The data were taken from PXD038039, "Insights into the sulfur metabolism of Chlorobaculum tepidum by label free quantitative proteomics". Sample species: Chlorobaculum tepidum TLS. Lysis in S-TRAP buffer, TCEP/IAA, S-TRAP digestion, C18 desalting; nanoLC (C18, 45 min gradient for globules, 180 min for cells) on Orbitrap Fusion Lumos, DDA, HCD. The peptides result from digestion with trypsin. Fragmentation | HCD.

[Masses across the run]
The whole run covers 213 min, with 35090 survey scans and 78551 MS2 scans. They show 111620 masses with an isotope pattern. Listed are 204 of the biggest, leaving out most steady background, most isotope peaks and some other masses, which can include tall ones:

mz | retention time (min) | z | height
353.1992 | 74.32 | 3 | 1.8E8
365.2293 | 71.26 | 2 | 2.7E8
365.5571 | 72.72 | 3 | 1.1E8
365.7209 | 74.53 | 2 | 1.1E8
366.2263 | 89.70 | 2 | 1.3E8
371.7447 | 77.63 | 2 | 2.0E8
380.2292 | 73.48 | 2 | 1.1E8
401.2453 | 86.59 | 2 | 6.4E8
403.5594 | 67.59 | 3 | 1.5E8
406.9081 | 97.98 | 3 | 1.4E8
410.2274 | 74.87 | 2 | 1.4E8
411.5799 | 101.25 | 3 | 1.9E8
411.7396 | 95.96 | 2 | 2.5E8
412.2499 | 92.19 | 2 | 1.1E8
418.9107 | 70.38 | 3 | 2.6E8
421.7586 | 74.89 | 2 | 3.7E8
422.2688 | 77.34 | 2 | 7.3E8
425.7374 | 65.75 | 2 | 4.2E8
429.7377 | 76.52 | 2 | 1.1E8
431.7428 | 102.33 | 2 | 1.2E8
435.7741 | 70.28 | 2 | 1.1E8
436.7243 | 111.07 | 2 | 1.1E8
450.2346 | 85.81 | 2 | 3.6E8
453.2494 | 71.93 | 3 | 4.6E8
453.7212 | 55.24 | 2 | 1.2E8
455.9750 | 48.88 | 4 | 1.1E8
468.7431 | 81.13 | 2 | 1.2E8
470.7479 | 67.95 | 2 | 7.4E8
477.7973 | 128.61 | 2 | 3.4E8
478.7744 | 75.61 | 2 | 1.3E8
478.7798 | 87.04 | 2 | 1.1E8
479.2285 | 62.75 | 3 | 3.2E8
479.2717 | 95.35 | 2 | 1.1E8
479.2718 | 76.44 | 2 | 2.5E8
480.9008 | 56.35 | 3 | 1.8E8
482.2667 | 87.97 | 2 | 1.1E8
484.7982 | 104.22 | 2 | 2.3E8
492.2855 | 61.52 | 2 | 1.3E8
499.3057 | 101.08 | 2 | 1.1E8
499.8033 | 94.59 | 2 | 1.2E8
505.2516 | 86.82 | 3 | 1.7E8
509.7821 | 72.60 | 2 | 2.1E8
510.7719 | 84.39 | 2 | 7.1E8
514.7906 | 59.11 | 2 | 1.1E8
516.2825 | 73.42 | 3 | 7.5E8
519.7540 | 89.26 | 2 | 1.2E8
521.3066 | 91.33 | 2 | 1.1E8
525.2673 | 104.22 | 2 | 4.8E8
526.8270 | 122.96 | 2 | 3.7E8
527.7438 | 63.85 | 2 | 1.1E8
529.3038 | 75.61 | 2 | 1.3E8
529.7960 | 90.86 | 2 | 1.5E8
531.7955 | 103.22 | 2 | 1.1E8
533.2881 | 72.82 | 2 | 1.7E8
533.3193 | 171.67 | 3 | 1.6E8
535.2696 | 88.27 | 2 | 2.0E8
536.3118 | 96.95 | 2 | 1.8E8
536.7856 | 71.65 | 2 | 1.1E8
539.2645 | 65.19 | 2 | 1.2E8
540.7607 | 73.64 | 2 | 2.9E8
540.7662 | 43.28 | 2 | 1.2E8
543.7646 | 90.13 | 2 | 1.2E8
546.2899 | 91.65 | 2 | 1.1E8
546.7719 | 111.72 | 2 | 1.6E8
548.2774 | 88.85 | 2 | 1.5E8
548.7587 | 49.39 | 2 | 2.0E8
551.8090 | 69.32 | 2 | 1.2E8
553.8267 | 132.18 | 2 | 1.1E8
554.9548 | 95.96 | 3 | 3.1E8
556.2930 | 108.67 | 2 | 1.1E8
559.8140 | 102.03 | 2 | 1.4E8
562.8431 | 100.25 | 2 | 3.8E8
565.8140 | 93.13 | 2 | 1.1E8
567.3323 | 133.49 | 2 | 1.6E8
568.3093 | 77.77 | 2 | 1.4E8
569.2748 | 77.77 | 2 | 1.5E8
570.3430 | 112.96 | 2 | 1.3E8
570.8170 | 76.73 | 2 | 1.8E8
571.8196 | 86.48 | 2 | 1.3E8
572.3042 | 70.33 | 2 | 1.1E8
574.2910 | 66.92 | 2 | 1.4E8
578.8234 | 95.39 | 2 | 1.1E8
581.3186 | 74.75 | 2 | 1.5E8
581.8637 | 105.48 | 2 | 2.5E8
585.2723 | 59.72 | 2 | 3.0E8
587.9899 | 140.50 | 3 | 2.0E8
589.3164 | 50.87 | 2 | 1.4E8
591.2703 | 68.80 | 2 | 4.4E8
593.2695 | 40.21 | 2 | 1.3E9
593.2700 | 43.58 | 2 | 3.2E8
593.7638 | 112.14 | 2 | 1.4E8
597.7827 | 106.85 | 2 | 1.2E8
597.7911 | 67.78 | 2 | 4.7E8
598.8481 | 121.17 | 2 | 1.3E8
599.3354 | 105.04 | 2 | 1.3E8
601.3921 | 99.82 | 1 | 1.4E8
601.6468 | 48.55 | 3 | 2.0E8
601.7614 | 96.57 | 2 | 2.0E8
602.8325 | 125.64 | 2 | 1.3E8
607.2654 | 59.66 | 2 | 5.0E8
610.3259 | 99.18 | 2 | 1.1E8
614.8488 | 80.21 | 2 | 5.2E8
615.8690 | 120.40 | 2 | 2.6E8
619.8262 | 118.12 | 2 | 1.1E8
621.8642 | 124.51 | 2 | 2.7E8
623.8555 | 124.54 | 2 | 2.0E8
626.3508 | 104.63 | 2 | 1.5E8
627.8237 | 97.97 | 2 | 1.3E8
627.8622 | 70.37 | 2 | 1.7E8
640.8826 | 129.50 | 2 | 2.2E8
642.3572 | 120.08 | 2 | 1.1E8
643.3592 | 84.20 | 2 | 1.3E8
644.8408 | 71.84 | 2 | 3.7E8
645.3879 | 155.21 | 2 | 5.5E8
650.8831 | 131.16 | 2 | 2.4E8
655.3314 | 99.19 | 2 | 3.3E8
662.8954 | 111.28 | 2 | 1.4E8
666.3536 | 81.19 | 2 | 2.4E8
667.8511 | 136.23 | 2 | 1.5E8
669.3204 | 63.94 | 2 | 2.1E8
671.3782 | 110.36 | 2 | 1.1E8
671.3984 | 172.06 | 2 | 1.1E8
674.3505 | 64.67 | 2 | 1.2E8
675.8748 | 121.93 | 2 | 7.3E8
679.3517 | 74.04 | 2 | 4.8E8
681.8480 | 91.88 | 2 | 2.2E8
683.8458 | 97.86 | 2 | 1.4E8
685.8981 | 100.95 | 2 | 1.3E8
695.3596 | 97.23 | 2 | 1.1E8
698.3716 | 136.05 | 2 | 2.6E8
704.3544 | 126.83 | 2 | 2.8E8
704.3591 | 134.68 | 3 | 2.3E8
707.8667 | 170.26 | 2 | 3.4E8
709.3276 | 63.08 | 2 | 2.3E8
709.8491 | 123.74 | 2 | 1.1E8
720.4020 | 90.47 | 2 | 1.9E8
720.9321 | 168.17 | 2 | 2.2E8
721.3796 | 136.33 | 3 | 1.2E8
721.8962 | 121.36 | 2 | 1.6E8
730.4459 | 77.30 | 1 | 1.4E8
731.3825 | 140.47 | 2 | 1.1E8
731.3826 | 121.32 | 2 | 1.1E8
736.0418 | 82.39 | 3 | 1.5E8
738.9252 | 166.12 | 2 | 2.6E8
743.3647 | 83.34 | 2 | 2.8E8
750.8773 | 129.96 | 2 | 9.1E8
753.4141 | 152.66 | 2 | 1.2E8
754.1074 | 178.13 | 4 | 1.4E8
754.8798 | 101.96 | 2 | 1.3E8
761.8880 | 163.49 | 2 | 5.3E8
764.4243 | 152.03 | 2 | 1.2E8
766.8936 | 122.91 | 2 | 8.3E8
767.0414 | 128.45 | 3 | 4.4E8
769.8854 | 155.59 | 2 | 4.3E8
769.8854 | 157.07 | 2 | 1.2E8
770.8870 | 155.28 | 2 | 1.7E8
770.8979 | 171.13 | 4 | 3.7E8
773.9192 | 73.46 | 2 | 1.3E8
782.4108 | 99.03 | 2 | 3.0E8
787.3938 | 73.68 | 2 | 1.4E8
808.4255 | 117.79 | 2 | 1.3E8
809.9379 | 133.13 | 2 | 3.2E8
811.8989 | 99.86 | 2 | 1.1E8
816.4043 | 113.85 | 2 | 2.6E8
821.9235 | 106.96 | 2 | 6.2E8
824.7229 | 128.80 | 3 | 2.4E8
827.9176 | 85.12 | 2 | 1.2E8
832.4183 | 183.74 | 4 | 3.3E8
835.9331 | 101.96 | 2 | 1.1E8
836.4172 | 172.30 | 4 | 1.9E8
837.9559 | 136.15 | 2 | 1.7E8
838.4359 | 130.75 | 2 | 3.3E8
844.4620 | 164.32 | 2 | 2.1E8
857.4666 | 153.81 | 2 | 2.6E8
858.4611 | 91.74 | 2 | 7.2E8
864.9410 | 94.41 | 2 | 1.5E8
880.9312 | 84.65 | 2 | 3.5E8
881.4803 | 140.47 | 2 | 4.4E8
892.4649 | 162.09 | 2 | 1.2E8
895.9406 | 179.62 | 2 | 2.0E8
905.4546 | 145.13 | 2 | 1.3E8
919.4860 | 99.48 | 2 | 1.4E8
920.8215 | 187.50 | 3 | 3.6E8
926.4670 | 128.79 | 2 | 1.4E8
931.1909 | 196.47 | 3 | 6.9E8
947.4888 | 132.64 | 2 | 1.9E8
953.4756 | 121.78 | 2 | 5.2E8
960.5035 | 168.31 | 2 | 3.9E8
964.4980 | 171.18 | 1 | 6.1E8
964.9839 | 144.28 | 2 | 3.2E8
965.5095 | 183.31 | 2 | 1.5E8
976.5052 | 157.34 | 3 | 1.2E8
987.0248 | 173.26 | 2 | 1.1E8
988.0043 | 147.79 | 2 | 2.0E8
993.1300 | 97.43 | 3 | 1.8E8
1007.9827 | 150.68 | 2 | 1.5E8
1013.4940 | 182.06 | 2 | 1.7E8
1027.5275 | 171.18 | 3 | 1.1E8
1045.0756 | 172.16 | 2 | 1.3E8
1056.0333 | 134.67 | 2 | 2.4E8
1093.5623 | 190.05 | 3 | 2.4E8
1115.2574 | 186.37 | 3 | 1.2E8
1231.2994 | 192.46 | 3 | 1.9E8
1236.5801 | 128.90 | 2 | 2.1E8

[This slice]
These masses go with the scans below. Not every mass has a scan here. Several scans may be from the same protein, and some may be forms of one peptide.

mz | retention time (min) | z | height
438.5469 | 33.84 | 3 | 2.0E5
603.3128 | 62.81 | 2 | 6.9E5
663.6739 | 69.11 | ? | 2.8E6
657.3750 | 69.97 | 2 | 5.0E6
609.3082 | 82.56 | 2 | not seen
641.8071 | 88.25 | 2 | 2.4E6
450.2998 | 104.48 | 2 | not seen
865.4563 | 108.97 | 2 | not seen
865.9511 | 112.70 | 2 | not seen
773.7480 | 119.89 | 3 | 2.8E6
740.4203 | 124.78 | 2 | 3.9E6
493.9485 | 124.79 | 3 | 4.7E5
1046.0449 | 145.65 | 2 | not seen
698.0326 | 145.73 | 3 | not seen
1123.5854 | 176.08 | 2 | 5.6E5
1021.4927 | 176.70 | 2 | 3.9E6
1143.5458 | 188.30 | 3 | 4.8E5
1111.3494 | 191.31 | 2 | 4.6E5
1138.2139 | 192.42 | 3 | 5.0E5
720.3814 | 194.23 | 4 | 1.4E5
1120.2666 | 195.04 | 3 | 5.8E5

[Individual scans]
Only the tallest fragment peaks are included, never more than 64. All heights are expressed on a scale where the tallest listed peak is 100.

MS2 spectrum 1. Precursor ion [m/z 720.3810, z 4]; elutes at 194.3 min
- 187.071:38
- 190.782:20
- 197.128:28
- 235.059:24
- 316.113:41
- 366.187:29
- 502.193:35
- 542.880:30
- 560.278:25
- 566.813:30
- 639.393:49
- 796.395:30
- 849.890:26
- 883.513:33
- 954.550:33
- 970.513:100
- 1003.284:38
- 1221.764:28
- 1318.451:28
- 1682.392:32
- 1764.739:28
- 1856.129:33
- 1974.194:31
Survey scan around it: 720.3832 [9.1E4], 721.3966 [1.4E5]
Call: ADEWIPVKPGTDHAFFLAMLHTLLR (probable)
From: Polysulfide reductase, subunit A, putative (CT0496, Q8KF36)
Fragment matches: 639.393 [y5]; 883.513 [y7]; 954.550 [y8]; 970.513 [y17^2]; 187.071 [b2]; 316.113 [b3]; 502.193 [b4]; 197.128 [int PV]

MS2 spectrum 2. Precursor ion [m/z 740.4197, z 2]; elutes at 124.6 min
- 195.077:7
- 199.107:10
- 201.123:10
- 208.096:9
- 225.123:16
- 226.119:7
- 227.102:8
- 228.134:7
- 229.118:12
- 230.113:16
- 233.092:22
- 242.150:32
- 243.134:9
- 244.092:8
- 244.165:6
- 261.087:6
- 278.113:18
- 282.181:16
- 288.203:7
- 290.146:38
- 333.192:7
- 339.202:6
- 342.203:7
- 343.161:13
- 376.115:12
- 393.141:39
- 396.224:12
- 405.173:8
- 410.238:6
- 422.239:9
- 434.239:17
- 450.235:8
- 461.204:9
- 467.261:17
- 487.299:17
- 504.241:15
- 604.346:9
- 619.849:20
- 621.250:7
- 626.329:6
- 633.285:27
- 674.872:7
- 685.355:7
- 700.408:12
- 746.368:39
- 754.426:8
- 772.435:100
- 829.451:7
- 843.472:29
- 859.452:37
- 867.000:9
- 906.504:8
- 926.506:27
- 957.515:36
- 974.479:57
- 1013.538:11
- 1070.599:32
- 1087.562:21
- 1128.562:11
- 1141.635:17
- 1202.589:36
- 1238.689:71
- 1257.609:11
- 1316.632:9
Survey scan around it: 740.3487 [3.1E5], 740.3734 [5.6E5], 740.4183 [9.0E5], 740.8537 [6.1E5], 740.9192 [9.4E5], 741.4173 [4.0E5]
Call: IQPALNAPAGLTWK (confident)
From: Polysulfide reductase, subunit A, putative (CT0496, Q8KF36)
Fragment matches: 333.192 [y2]; 434.239 [y3]; 604.346 [y5]; 772.435 [y7]; 843.472 [y8]; 422.239 [y8^2]; 957.515 [y9]; 1070.599 [y10]; 1141.635 [y11]; 1238.689 [y12]; 619.849 [y12^2]; 242.150 [b2]; 339.202 [b3]; 410.238 [b4]; 754.426 [y7-H2O]; 674.872 [y13-H2O^2]; 225.123 [b2-NH3]; 226.119 [int QP]; 228.134 [int LN]; 282.181 [int PAL]; 396.224 [int PALN]; 467.261 [int PALNA]; 626.329 [int PAGLTW]
Probably mixed in: YNDLDLLEVDDR, 2+, precursor 740.35. Ions: 278.113 [b2]; 290.146 [y2]; 393.141 [b3]; 405.173 [y3]; 504.241 [y4]; 621.250 [b5]; 633.285 [y5]; 746.368 [y6]; 859.452 [y7]; 974.479 [y8]; 1087.562 [y9]; 1202.589 [y10]; 1316.632 [y11]

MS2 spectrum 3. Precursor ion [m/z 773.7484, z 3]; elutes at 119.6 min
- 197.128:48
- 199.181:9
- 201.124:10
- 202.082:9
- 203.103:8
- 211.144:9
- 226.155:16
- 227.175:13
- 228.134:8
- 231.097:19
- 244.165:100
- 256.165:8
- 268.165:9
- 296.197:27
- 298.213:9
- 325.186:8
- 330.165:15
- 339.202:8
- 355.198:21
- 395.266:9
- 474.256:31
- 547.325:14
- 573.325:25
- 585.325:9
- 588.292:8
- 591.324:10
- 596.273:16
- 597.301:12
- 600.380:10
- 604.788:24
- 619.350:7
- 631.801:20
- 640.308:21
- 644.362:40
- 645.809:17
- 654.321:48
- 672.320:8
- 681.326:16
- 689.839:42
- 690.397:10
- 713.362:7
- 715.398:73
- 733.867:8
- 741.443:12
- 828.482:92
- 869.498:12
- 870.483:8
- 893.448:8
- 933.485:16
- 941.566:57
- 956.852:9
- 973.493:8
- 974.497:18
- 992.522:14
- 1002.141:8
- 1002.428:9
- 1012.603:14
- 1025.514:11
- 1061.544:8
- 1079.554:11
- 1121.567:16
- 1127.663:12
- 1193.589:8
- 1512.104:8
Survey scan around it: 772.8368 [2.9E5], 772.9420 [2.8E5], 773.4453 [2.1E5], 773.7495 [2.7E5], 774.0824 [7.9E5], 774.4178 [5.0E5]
Call: VPVVSHASTNSNNALLAAVTEPK (confident)
From: Polysulfide reductase, subunit A, putative (CT0496, Q8KF36)
Fragment matches: 244.165 [y2]; 474.256 [y4]; 573.325 [y5]; 644.362 [y6]; 715.398 [y7]; 828.482 [y8]; 941.566 [y9]; 1012.603 [y10]; 197.128 [b2]; 296.197 [b3]; 395.266 [b4]; 619.350 [b6]; 690.397 [b7]; 992.522 [b10]; 1079.554 [b11]; 1193.589 [b12]; 597.301 [b12^2]; 654.321 [b13^2]; 689.839 [b14^2]; 226.155 [y2-H2O]; 355.198 [y3-H2O]; 974.497 [b10-H2O]; 1061.544 [b11-H2O]; 588.292 [b12-H2O^2]; 645.809 [b13-NH3^2]; 681.326 [b14-NH3^2]; 199.181 [int LL-CO]; 201.124 [int VT]; 202.082 [int NS]; 203.103 [int TE-CO]; 227.175 [int LL]; 231.097 [int TE]; 256.165 [int LAA]; 298.213 [int ALL]; 330.165 [int VTE]; 591.324 [int PVVSHA]

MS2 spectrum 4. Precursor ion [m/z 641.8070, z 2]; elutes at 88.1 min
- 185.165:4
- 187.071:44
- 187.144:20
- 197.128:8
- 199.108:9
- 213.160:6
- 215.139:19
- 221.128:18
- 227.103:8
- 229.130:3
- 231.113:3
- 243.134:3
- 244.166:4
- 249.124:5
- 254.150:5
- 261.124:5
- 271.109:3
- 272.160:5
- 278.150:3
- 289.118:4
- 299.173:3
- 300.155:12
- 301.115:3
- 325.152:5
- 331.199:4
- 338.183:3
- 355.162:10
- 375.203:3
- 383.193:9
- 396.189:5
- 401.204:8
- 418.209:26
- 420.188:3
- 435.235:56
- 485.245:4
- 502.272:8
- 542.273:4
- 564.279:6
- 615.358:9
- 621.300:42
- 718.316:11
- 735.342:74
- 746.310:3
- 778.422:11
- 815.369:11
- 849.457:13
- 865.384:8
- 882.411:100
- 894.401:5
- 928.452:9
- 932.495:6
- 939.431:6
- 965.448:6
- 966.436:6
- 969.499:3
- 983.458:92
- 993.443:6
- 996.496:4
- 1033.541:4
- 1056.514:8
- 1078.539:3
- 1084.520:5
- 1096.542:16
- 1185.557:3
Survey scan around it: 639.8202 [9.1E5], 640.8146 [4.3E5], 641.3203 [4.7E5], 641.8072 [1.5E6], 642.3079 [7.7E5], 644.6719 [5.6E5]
Call: GELTFNGEPYR (confident)
From: Polysulfide reductase, subunit A, putative (CT0496, Q8KF36)
Fragment matches: 338.183 [y2]; 435.235 [y3]; 564.279 [y4]; 621.300 [y5]; 735.342 [y6]; 882.411 [y7]; 983.458 [y8]; 1096.542 [y9]; 187.071 [b2]; 300.155 [b3]; 401.204 [b4]; 418.209 [y3-NH3]; 718.316 [y6-NH3]; 865.384 [y7-NH3]; 965.448 [y8-H2O]; 966.436 [y8-NH3]; 1078.539 [y9-H2O]; 383.193 [b4-H2O]; 272.160 [a3]; 187.144 [int LT-CO]; 197.128 [int LT-H2O]; 199.108 [int EP-CO]; 215.139 [int LT]; 221.128 [int TF-CO]; 227.103 [int EP]; 231.113 [int TF-H2O]; 243.134 [int EL]; 249.124 [int TF]; 261.124 [int PY]; 301.115 [int NGE]; 420.188 [int TFNG]

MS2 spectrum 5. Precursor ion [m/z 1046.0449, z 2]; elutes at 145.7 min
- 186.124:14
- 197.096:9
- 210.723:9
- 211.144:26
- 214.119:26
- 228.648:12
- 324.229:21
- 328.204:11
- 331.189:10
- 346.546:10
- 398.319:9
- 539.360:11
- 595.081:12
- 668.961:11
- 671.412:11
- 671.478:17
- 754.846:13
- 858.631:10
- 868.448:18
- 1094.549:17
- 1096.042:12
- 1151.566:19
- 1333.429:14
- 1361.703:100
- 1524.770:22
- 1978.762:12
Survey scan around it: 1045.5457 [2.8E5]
Call: NEPLLYPLGPETGIGYTTR (probable)
From: Polysulfide reductase, subunit A, putative (CT0496, Q8KF36)
Fragment matches: 868.448 [y8]; 1094.549 [y10]; 1151.566 [y11]; 1361.703 [y13]; 1524.770 [y14]; 324.229 [int PLL]

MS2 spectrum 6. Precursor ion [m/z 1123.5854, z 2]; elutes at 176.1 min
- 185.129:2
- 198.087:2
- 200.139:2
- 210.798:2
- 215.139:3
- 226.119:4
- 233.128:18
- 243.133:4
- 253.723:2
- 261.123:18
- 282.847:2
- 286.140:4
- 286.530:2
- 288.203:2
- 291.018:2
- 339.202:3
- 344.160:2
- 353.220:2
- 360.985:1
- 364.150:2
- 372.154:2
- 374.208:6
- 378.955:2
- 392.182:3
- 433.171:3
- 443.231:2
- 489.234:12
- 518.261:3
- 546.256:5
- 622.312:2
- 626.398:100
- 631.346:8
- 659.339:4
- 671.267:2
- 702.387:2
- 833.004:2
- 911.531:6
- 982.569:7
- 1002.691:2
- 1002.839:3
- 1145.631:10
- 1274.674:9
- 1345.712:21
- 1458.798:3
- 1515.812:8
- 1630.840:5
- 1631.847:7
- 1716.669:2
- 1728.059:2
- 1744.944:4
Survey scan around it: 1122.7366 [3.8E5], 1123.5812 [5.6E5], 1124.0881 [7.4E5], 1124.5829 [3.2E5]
Call: LEPYLDGIAEYAGLDPQLLR (confident)
From: Polysulfide reductase, subunit A, putative (CT0496, Q8KF36)
Fragment matches: 288.203 [y2]; 626.398 [y5]; 911.531 [y8]; 982.569 [y9]; 1145.631 [y10]; 1274.674 [y11]; 1345.712 [y12]; 1458.798 [y13]; 1515.812 [y14]; 1630.840 [y15]; 243.133 [b2]; 215.139 [a2]; 185.129 [int IA]; 226.119 [int PQ]; 233.128 [int PY-CO]; 261.123 [int PY]; 286.140 [int LDG]; 339.202 [int PQL]; 364.150 [int AEY]; 374.208 [int PYL]; 392.182 [int YLD]; 489.234 [int PYLD]; 546.256 [int PYLDG]; 659.339 [int PYLDGI]; 1631.847 [y15+i]

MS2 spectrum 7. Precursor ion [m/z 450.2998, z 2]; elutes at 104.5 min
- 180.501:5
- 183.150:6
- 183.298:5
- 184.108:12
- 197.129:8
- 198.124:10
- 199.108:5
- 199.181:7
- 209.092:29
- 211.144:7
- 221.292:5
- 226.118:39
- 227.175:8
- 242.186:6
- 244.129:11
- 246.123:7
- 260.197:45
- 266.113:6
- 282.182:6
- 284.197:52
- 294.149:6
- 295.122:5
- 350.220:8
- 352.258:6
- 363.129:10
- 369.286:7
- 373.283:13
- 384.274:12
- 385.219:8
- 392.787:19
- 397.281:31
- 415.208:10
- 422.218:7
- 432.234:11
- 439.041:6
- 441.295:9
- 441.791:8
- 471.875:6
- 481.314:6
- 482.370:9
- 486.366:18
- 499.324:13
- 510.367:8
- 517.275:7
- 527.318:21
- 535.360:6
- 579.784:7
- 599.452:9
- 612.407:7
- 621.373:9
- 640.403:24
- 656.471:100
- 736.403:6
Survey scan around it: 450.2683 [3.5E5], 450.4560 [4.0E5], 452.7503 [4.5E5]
Call: DKGLLLLK (confident)
From: Polysulfide reductase, subunit A, putative (CT0496, Q8KF36)
Fragment matches: 260.197 [y2]; 373.283 [y3]; 486.366 [y4]; 599.452 [y5]; 656.471 [y6]; 392.787 [y7^2]; 244.129 [b2]; 527.318 [b5]; 640.403 [b6]; 242.186 [y2-H2O]; 384.274 [y7-NH3^2]; 226.118 [b2-H2O]; 199.108 [b4-NH3^2]; 499.324 [a5]; 612.407 [a6]; 441.295 [precursor-H2O^2]; 441.791 [precursor-NH3^2]; 199.181 [int LL-CO]; 227.175 [int LL]; 284.197 [int GLL]; 397.281 [int GLLL]

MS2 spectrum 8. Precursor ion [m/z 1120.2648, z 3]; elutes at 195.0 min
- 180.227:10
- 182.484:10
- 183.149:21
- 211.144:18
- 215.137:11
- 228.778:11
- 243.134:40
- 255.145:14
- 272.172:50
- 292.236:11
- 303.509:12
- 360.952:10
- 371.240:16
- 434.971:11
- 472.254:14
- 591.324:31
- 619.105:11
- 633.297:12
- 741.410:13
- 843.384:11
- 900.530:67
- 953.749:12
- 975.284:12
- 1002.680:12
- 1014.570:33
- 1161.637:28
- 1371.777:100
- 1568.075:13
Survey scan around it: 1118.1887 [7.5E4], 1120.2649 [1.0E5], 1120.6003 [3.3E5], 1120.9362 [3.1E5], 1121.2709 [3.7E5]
Call: LELFSPILESFAQQAGQQPLFNPVLGYVPR (probable)
From: Polysulfide reductase, subunit A, putative (CT0496, Q8KF36)
Fragment matches: 272.172 [y2]; 371.240 [y3]; 591.324 [y5]; 900.530 [y8]; 1014.570 [y9]; 1161.637 [y10]; 1371.777 [y12]; 243.134 [b2]; 255.145 [y2-NH3]; 215.137 [a2]; 183.149 [int PI-CO]; 211.144 [int PI]; 472.254 [int PLFN]

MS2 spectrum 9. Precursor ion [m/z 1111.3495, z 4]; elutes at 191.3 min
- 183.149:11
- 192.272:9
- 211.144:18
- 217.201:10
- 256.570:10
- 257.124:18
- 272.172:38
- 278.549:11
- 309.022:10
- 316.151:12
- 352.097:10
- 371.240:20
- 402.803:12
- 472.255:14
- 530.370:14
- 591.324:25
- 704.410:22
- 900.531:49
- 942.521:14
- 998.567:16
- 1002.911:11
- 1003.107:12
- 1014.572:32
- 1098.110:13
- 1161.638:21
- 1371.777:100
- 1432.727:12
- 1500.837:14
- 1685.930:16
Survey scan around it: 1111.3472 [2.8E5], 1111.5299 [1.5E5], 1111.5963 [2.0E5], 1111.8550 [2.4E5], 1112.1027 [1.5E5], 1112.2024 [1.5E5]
Call: KLPVPTM[Oxidation]SGRLELFSPILESFAQQAGQQPLFNPVLGYVPR as its M+1 isotope (probable)
From: Polysulfide reductase, subunit A, putative (CT0496, Q8KF36)
Fragment matches: 272.172 [y2]; 371.240 [y3]; 591.324 [y5]; 704.410 [y6]; 900.531 [y8]; 1014.572 [y9]; 1161.638 [y10]; 1371.777 [y12]; 998.567 [b18^2]; 211.144 [b4-NH3^2]; 257.124 [int QQ]; 472.255 [int PLFN]

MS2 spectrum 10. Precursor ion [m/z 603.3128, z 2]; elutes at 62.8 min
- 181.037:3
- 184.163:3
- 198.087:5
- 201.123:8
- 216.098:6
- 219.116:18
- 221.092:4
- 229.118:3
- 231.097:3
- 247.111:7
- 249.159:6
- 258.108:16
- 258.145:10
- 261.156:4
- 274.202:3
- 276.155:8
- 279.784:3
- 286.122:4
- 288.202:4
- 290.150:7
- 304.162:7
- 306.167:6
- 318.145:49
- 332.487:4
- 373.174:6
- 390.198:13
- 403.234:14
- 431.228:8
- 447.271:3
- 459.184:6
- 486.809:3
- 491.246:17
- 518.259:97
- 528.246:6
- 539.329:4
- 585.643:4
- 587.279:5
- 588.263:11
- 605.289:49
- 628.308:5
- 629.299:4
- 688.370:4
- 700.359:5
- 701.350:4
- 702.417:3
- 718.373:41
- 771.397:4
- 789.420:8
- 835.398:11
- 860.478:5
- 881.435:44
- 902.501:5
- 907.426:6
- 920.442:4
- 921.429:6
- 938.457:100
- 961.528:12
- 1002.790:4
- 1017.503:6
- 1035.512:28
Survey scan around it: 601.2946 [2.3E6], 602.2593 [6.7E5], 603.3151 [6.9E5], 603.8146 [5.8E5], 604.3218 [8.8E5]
Call: AVPGYINTNEK (confident)
From: Polysulfide reductase, subunit A, putative (CT0496, Q8KF36)
Fragment matches: 276.155 [y2]; 390.198 [y3]; 491.246 [y4]; 605.289 [y5]; 718.373 [y6]; 881.435 [y7]; 938.457 [y8]; 1035.512 [y9]; 518.259 [y9^2]; 258.145 [y2-H2O]; 373.174 [y3-NH3]; 587.279 [y5-H2O]; 588.263 [y5-NH3]; 700.359 [y6-H2O]; 701.350 [y6-NH3]; 920.442 [y8-H2O]; 921.429 [y8-NH3]; 1017.503 [y9-H2O]; 198.087 [int NT-H2O]; 216.098 [int NT]; 221.092 [int GY]; 318.145 [int PGY]; 431.228 [int PGYI]; 459.184 [int NTNE]

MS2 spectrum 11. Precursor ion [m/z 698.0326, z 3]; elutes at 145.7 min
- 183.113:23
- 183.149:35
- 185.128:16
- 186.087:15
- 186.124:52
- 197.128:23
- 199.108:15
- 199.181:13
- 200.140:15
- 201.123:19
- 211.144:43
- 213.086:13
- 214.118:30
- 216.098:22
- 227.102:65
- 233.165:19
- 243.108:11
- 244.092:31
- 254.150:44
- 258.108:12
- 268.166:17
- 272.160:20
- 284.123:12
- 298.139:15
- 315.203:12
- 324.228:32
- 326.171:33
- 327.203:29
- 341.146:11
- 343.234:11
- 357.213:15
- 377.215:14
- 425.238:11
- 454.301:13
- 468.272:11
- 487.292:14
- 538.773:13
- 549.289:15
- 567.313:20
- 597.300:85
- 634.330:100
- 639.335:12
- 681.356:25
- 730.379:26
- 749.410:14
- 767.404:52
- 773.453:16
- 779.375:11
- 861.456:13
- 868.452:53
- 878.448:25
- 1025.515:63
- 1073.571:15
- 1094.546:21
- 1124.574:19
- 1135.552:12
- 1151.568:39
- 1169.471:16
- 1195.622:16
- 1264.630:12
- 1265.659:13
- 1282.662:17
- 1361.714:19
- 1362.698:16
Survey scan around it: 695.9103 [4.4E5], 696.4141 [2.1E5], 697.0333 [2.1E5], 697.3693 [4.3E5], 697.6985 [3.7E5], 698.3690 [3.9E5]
Call: NEPLLYPLGPETGIGYTTR as its M+1 isotope (confident)
From: Polysulfide reductase, subunit A, putative (CT0496, Q8KF36)
Fragment matches: 377.215 [y3]; 597.300 [y5]; 767.404 [y7]; 868.452 [y8]; 1094.546 [y10]; 1151.568 [y11]; 1361.714 [y13]; 681.356 [y13^2]; 244.092 [b2]; 341.146 [b3]; 567.313 [b5]; 730.379 [b6]; 538.773 [y10-H2O^2]; 216.098 [a2]; 254.150 [int TGI-H2O]; 268.166 [int PLG]; 272.160 [int TGI]; 284.123 [int GPE]; 324.228 [int PLL]; 487.292 [int PLLY]

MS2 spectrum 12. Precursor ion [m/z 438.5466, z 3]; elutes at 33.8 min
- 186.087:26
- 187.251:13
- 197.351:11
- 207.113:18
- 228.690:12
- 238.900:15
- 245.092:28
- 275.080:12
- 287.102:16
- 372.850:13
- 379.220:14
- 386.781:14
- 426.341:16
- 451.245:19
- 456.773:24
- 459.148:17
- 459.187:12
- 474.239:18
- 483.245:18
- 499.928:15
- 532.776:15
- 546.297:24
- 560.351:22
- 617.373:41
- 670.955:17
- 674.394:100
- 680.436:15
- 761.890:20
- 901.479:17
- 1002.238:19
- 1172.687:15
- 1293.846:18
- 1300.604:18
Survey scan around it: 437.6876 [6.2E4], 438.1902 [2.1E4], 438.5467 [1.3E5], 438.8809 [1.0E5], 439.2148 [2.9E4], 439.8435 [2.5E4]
Call: unassigned

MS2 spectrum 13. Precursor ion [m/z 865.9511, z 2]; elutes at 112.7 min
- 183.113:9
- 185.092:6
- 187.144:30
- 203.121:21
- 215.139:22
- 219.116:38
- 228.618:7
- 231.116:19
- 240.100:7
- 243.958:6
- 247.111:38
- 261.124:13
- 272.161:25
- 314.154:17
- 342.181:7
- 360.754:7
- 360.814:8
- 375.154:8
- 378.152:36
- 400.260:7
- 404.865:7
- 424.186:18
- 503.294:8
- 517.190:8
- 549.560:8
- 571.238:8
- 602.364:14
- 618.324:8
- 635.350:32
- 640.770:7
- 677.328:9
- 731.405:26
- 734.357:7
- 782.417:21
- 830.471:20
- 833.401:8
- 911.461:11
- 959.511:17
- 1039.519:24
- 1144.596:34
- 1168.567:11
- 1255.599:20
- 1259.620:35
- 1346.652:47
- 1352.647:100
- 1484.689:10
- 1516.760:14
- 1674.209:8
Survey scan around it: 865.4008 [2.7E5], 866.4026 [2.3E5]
Call: TLGLSN[Deamidated]GQEVEVTNLR (confident)
From: Polysulfide reductase, subunit A, putative (CT0496, Q8KF36)
Fragment matches: 503.294 [y4]; 602.364 [y5]; 731.405 [y6]; 830.471 [y7]; 959.511 [y8]; 1144.596 [y10]; 1259.620 [y11]; 1346.652 [y12]; 1516.760 [y14]; 215.139 [b2]; 272.161 [b3]; 187.144 [a2]

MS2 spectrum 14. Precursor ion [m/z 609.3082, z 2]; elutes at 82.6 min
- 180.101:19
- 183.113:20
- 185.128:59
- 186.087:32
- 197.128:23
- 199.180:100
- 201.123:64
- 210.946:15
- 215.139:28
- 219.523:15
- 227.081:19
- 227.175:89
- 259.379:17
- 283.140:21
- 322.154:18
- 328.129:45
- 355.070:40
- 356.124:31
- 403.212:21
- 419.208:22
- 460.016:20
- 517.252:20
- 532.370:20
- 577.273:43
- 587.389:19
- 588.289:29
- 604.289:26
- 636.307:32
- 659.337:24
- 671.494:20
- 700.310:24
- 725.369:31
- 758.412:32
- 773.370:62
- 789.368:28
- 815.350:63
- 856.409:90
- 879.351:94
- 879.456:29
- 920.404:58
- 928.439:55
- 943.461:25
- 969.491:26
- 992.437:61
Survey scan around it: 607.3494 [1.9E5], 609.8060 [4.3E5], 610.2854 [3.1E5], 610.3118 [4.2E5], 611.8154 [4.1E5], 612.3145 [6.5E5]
Call: ALIM[Oxidation]NAANPMR (confident)
From: Polysulfide reductase, subunit A, putative (CT0496, Q8KF36)
Fragment matches: 403.212 [y3]; 517.252 [y4]; 588.289 [y5]; 659.337 [y6]; 773.370 [y7]; 920.404 [y8]; 185.128 [b2]; 856.409 [y8-CH4SO]; 969.491 [y9-CH4SO]

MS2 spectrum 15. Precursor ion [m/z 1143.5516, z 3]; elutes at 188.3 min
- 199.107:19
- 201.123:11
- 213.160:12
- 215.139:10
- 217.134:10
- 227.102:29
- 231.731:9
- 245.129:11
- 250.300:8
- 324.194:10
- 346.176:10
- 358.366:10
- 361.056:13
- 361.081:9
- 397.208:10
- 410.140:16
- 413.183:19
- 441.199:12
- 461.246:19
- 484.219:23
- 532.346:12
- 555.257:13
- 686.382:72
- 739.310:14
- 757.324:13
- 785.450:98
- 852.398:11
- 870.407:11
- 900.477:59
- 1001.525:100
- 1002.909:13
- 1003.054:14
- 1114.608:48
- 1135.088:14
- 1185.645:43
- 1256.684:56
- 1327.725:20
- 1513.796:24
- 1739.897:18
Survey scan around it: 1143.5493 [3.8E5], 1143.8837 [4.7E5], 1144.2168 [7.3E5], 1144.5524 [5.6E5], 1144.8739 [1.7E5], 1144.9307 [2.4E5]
Call: TVFDM[Oxidation]FIEESEPFTPEWAAAITDVPAETIR (probable)
From: Polysulfide reductase, subunit A, putative (CT0496, Q8KF36)
Fragment matches: 686.382 [y6]; 785.450 [y7]; 900.477 [y8]; 1001.525 [y9]; 1114.608 [y10]; 1185.645 [y11]; 1256.684 [y12]; 1327.725 [y13]; 1513.796 [y14]; 1739.897 [y16]; 201.123 [b2]; 757.324 [b6]; 870.407 [b7]; 739.310 [b6-H2O]; 852.398 [b7-H2O]; 199.107 [int TP]; 215.139 [int IT]; 217.134 [int PF-CO]; 227.102 [int EP]; 245.129 [int PF]; 346.176 [int PFT]; 397.208 [int VPAE]; 410.140 [int FDM[Oxidation]]; 413.183 [int PEW]; 484.219 [int PEWA]; 555.257 [int PEWAA]

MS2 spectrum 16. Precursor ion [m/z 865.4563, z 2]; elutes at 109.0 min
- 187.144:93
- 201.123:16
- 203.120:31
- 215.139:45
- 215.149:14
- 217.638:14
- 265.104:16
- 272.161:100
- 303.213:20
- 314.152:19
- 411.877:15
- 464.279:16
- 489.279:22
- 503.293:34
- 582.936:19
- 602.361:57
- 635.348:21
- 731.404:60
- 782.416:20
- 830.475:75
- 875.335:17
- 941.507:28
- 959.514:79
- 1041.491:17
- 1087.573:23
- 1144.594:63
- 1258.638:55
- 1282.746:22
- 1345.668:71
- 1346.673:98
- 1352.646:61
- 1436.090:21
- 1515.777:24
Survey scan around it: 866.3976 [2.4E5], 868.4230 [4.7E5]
Compared with scan 13, this peptide measures about 0.99 Da lighter. Recurring here: that scan's b2, b3, y4, y5, y6, y7, y8 and y10. Moved by the same mass: scan 13's y11 to 1258.638, y12 to 1345.668, y14 to 1515.777.
Call: TLGLSNGQEVEVTNLR (confident)
From: Polysulfide reductase, subunit A, putative (CT0496, Q8KF36)
Fragment matches: 503.293 [y4]; 602.361 [y5]; 731.404 [y6]; 830.475 [y7]; 959.514 [y8]; 1087.573 [y9]; 1144.594 [y10]; 1258.638 [y11]; 1345.668 [y12]; 1515.777 [y14]; 215.139 [b2]; 272.161 [b3]; 941.507 [y8-H2O]; 187.144 [a2]; 201.123 [int LS]; 1346.673 [y12+i]

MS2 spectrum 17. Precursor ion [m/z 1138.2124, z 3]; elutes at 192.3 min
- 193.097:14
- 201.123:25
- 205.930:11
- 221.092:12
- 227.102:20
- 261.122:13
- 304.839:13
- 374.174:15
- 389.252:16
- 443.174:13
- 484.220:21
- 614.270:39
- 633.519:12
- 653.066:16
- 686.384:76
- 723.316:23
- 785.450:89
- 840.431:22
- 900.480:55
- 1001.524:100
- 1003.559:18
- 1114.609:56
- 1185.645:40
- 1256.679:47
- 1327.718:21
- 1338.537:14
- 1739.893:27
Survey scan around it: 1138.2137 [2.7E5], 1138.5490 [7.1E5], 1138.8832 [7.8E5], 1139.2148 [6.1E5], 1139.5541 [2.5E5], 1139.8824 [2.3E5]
Against scan 15, this peptide measures about 16.02 Da lighter. Recurring here: that scan's y7, y8, y9, y10, y11, y12, y13 and y16.
Call: TVFDMFIEESEPFTPEWAAAITDVPAETIR (probable)
From: Polysulfide reductase, subunit A, putative (CT0496, Q8KF36)
Fragment matches: 389.252 [y3]; 686.384 [y6]; 785.450 [y7]; 900.480 [y8]; 1001.524 [y9]; 1114.609 [y10]; 1185.645 [y11]; 1256.679 [y12]; 1327.718 [y13]; 1739.893 [y16]; 201.123 [b2]; 723.316 [b6-H2O]; 227.102 [int EP]; 443.174 [int ESEP]; 484.220 [int PEWA]

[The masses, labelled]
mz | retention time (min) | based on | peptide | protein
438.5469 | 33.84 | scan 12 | unknown | -
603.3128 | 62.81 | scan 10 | AVPGYINTNEK | Polysulfide reductase, subunit A, putative (Q8KF36)
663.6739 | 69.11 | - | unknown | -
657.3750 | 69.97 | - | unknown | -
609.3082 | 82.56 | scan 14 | ALIM[Oxidation]NAANPMR | Polysulfide reductase, subunit A, putative (Q8KF36)
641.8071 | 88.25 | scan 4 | GELTFNGEPYR | Polysulfide reductase, subunit A, putative (Q8KF36)
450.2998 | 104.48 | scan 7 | DKGLLLLK | Polysulfide reductase, subunit A, putative (Q8KF36)
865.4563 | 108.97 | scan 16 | TLGLSNGQEVEVTNLR | Polysulfide reductase, subunit A, putative (Q8KF36)
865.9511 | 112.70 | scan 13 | TLGLSN[Deamidated]GQEVEVTNLR | Polysulfide reductase, subunit A, putative (Q8KF36)
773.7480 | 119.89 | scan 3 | VPVVSHASTNSNNALLAAVTEPK | Polysulfide reductase, subunit A, putative (Q8KF36)
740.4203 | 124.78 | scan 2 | IQPALNAPAGLTWK | Polysulfide reductase, subunit A, putative (Q8KF36)
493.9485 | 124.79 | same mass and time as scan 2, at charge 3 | IQPALNAPAGLTWK | Polysulfide reductase, subunit A, putative (Q8KF36)
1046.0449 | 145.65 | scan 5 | NEPLLYPLGPETGIGYTTR | Polysulfide reductase, subunit A, putative (Q8KF36)
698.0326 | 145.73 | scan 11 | NEPLLYPLGPETGIGYTTR as its M+1 isotope | Polysulfide reductase, subunit A, putative (Q8KF36)
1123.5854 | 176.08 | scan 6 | LEPYLDGIAEYAGLDPQLLR | Polysulfide reductase, subunit A, putative (Q8KF36)
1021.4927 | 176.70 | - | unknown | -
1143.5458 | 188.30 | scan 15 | TVFDM[Oxidation]FIEESEPFTPEWAAAITDVPAETIR | Polysulfide reductase, subunit A, putative (Q8KF36)
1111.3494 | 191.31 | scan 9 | KLPVPTM[Oxidation]SGRLELFSPILESFAQQAGQQPLFNPVLGYVPR as its M+1 isotope | Polysulfide reductase, subunit A, putative (Q8KF36)
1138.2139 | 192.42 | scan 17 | TVFDMFIEESEPFTPEWAAAITDVPAETIR | Polysulfide reductase, subunit A, putative (Q8KF36)
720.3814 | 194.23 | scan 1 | ADEWIPVKPGTDHAFFLAMLHTLLR | Polysulfide reductase, subunit A, putative (Q8KF36)
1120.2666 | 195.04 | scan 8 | LELFSPILESFAQQAGQQPLFNPVLGYVPR | Polysulfide reductase, subunit A, putative (Q8KF36)

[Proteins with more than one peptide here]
- Scans 1, 2, 3, 4, 5, 6, 7, 8, 9, 10, 11, 13, 14, 15, 16 and 17: 13 peptides of Polysulfide reductase, subunit A, putative (CT0496, Q8KF36). These scans cover residues 259-283, 336-346, 353-366, 372-401, 539-549, 552-562, 609-627, 654-673, 721-728, 742-781, 804-826 and 842-857 of its 929 residues.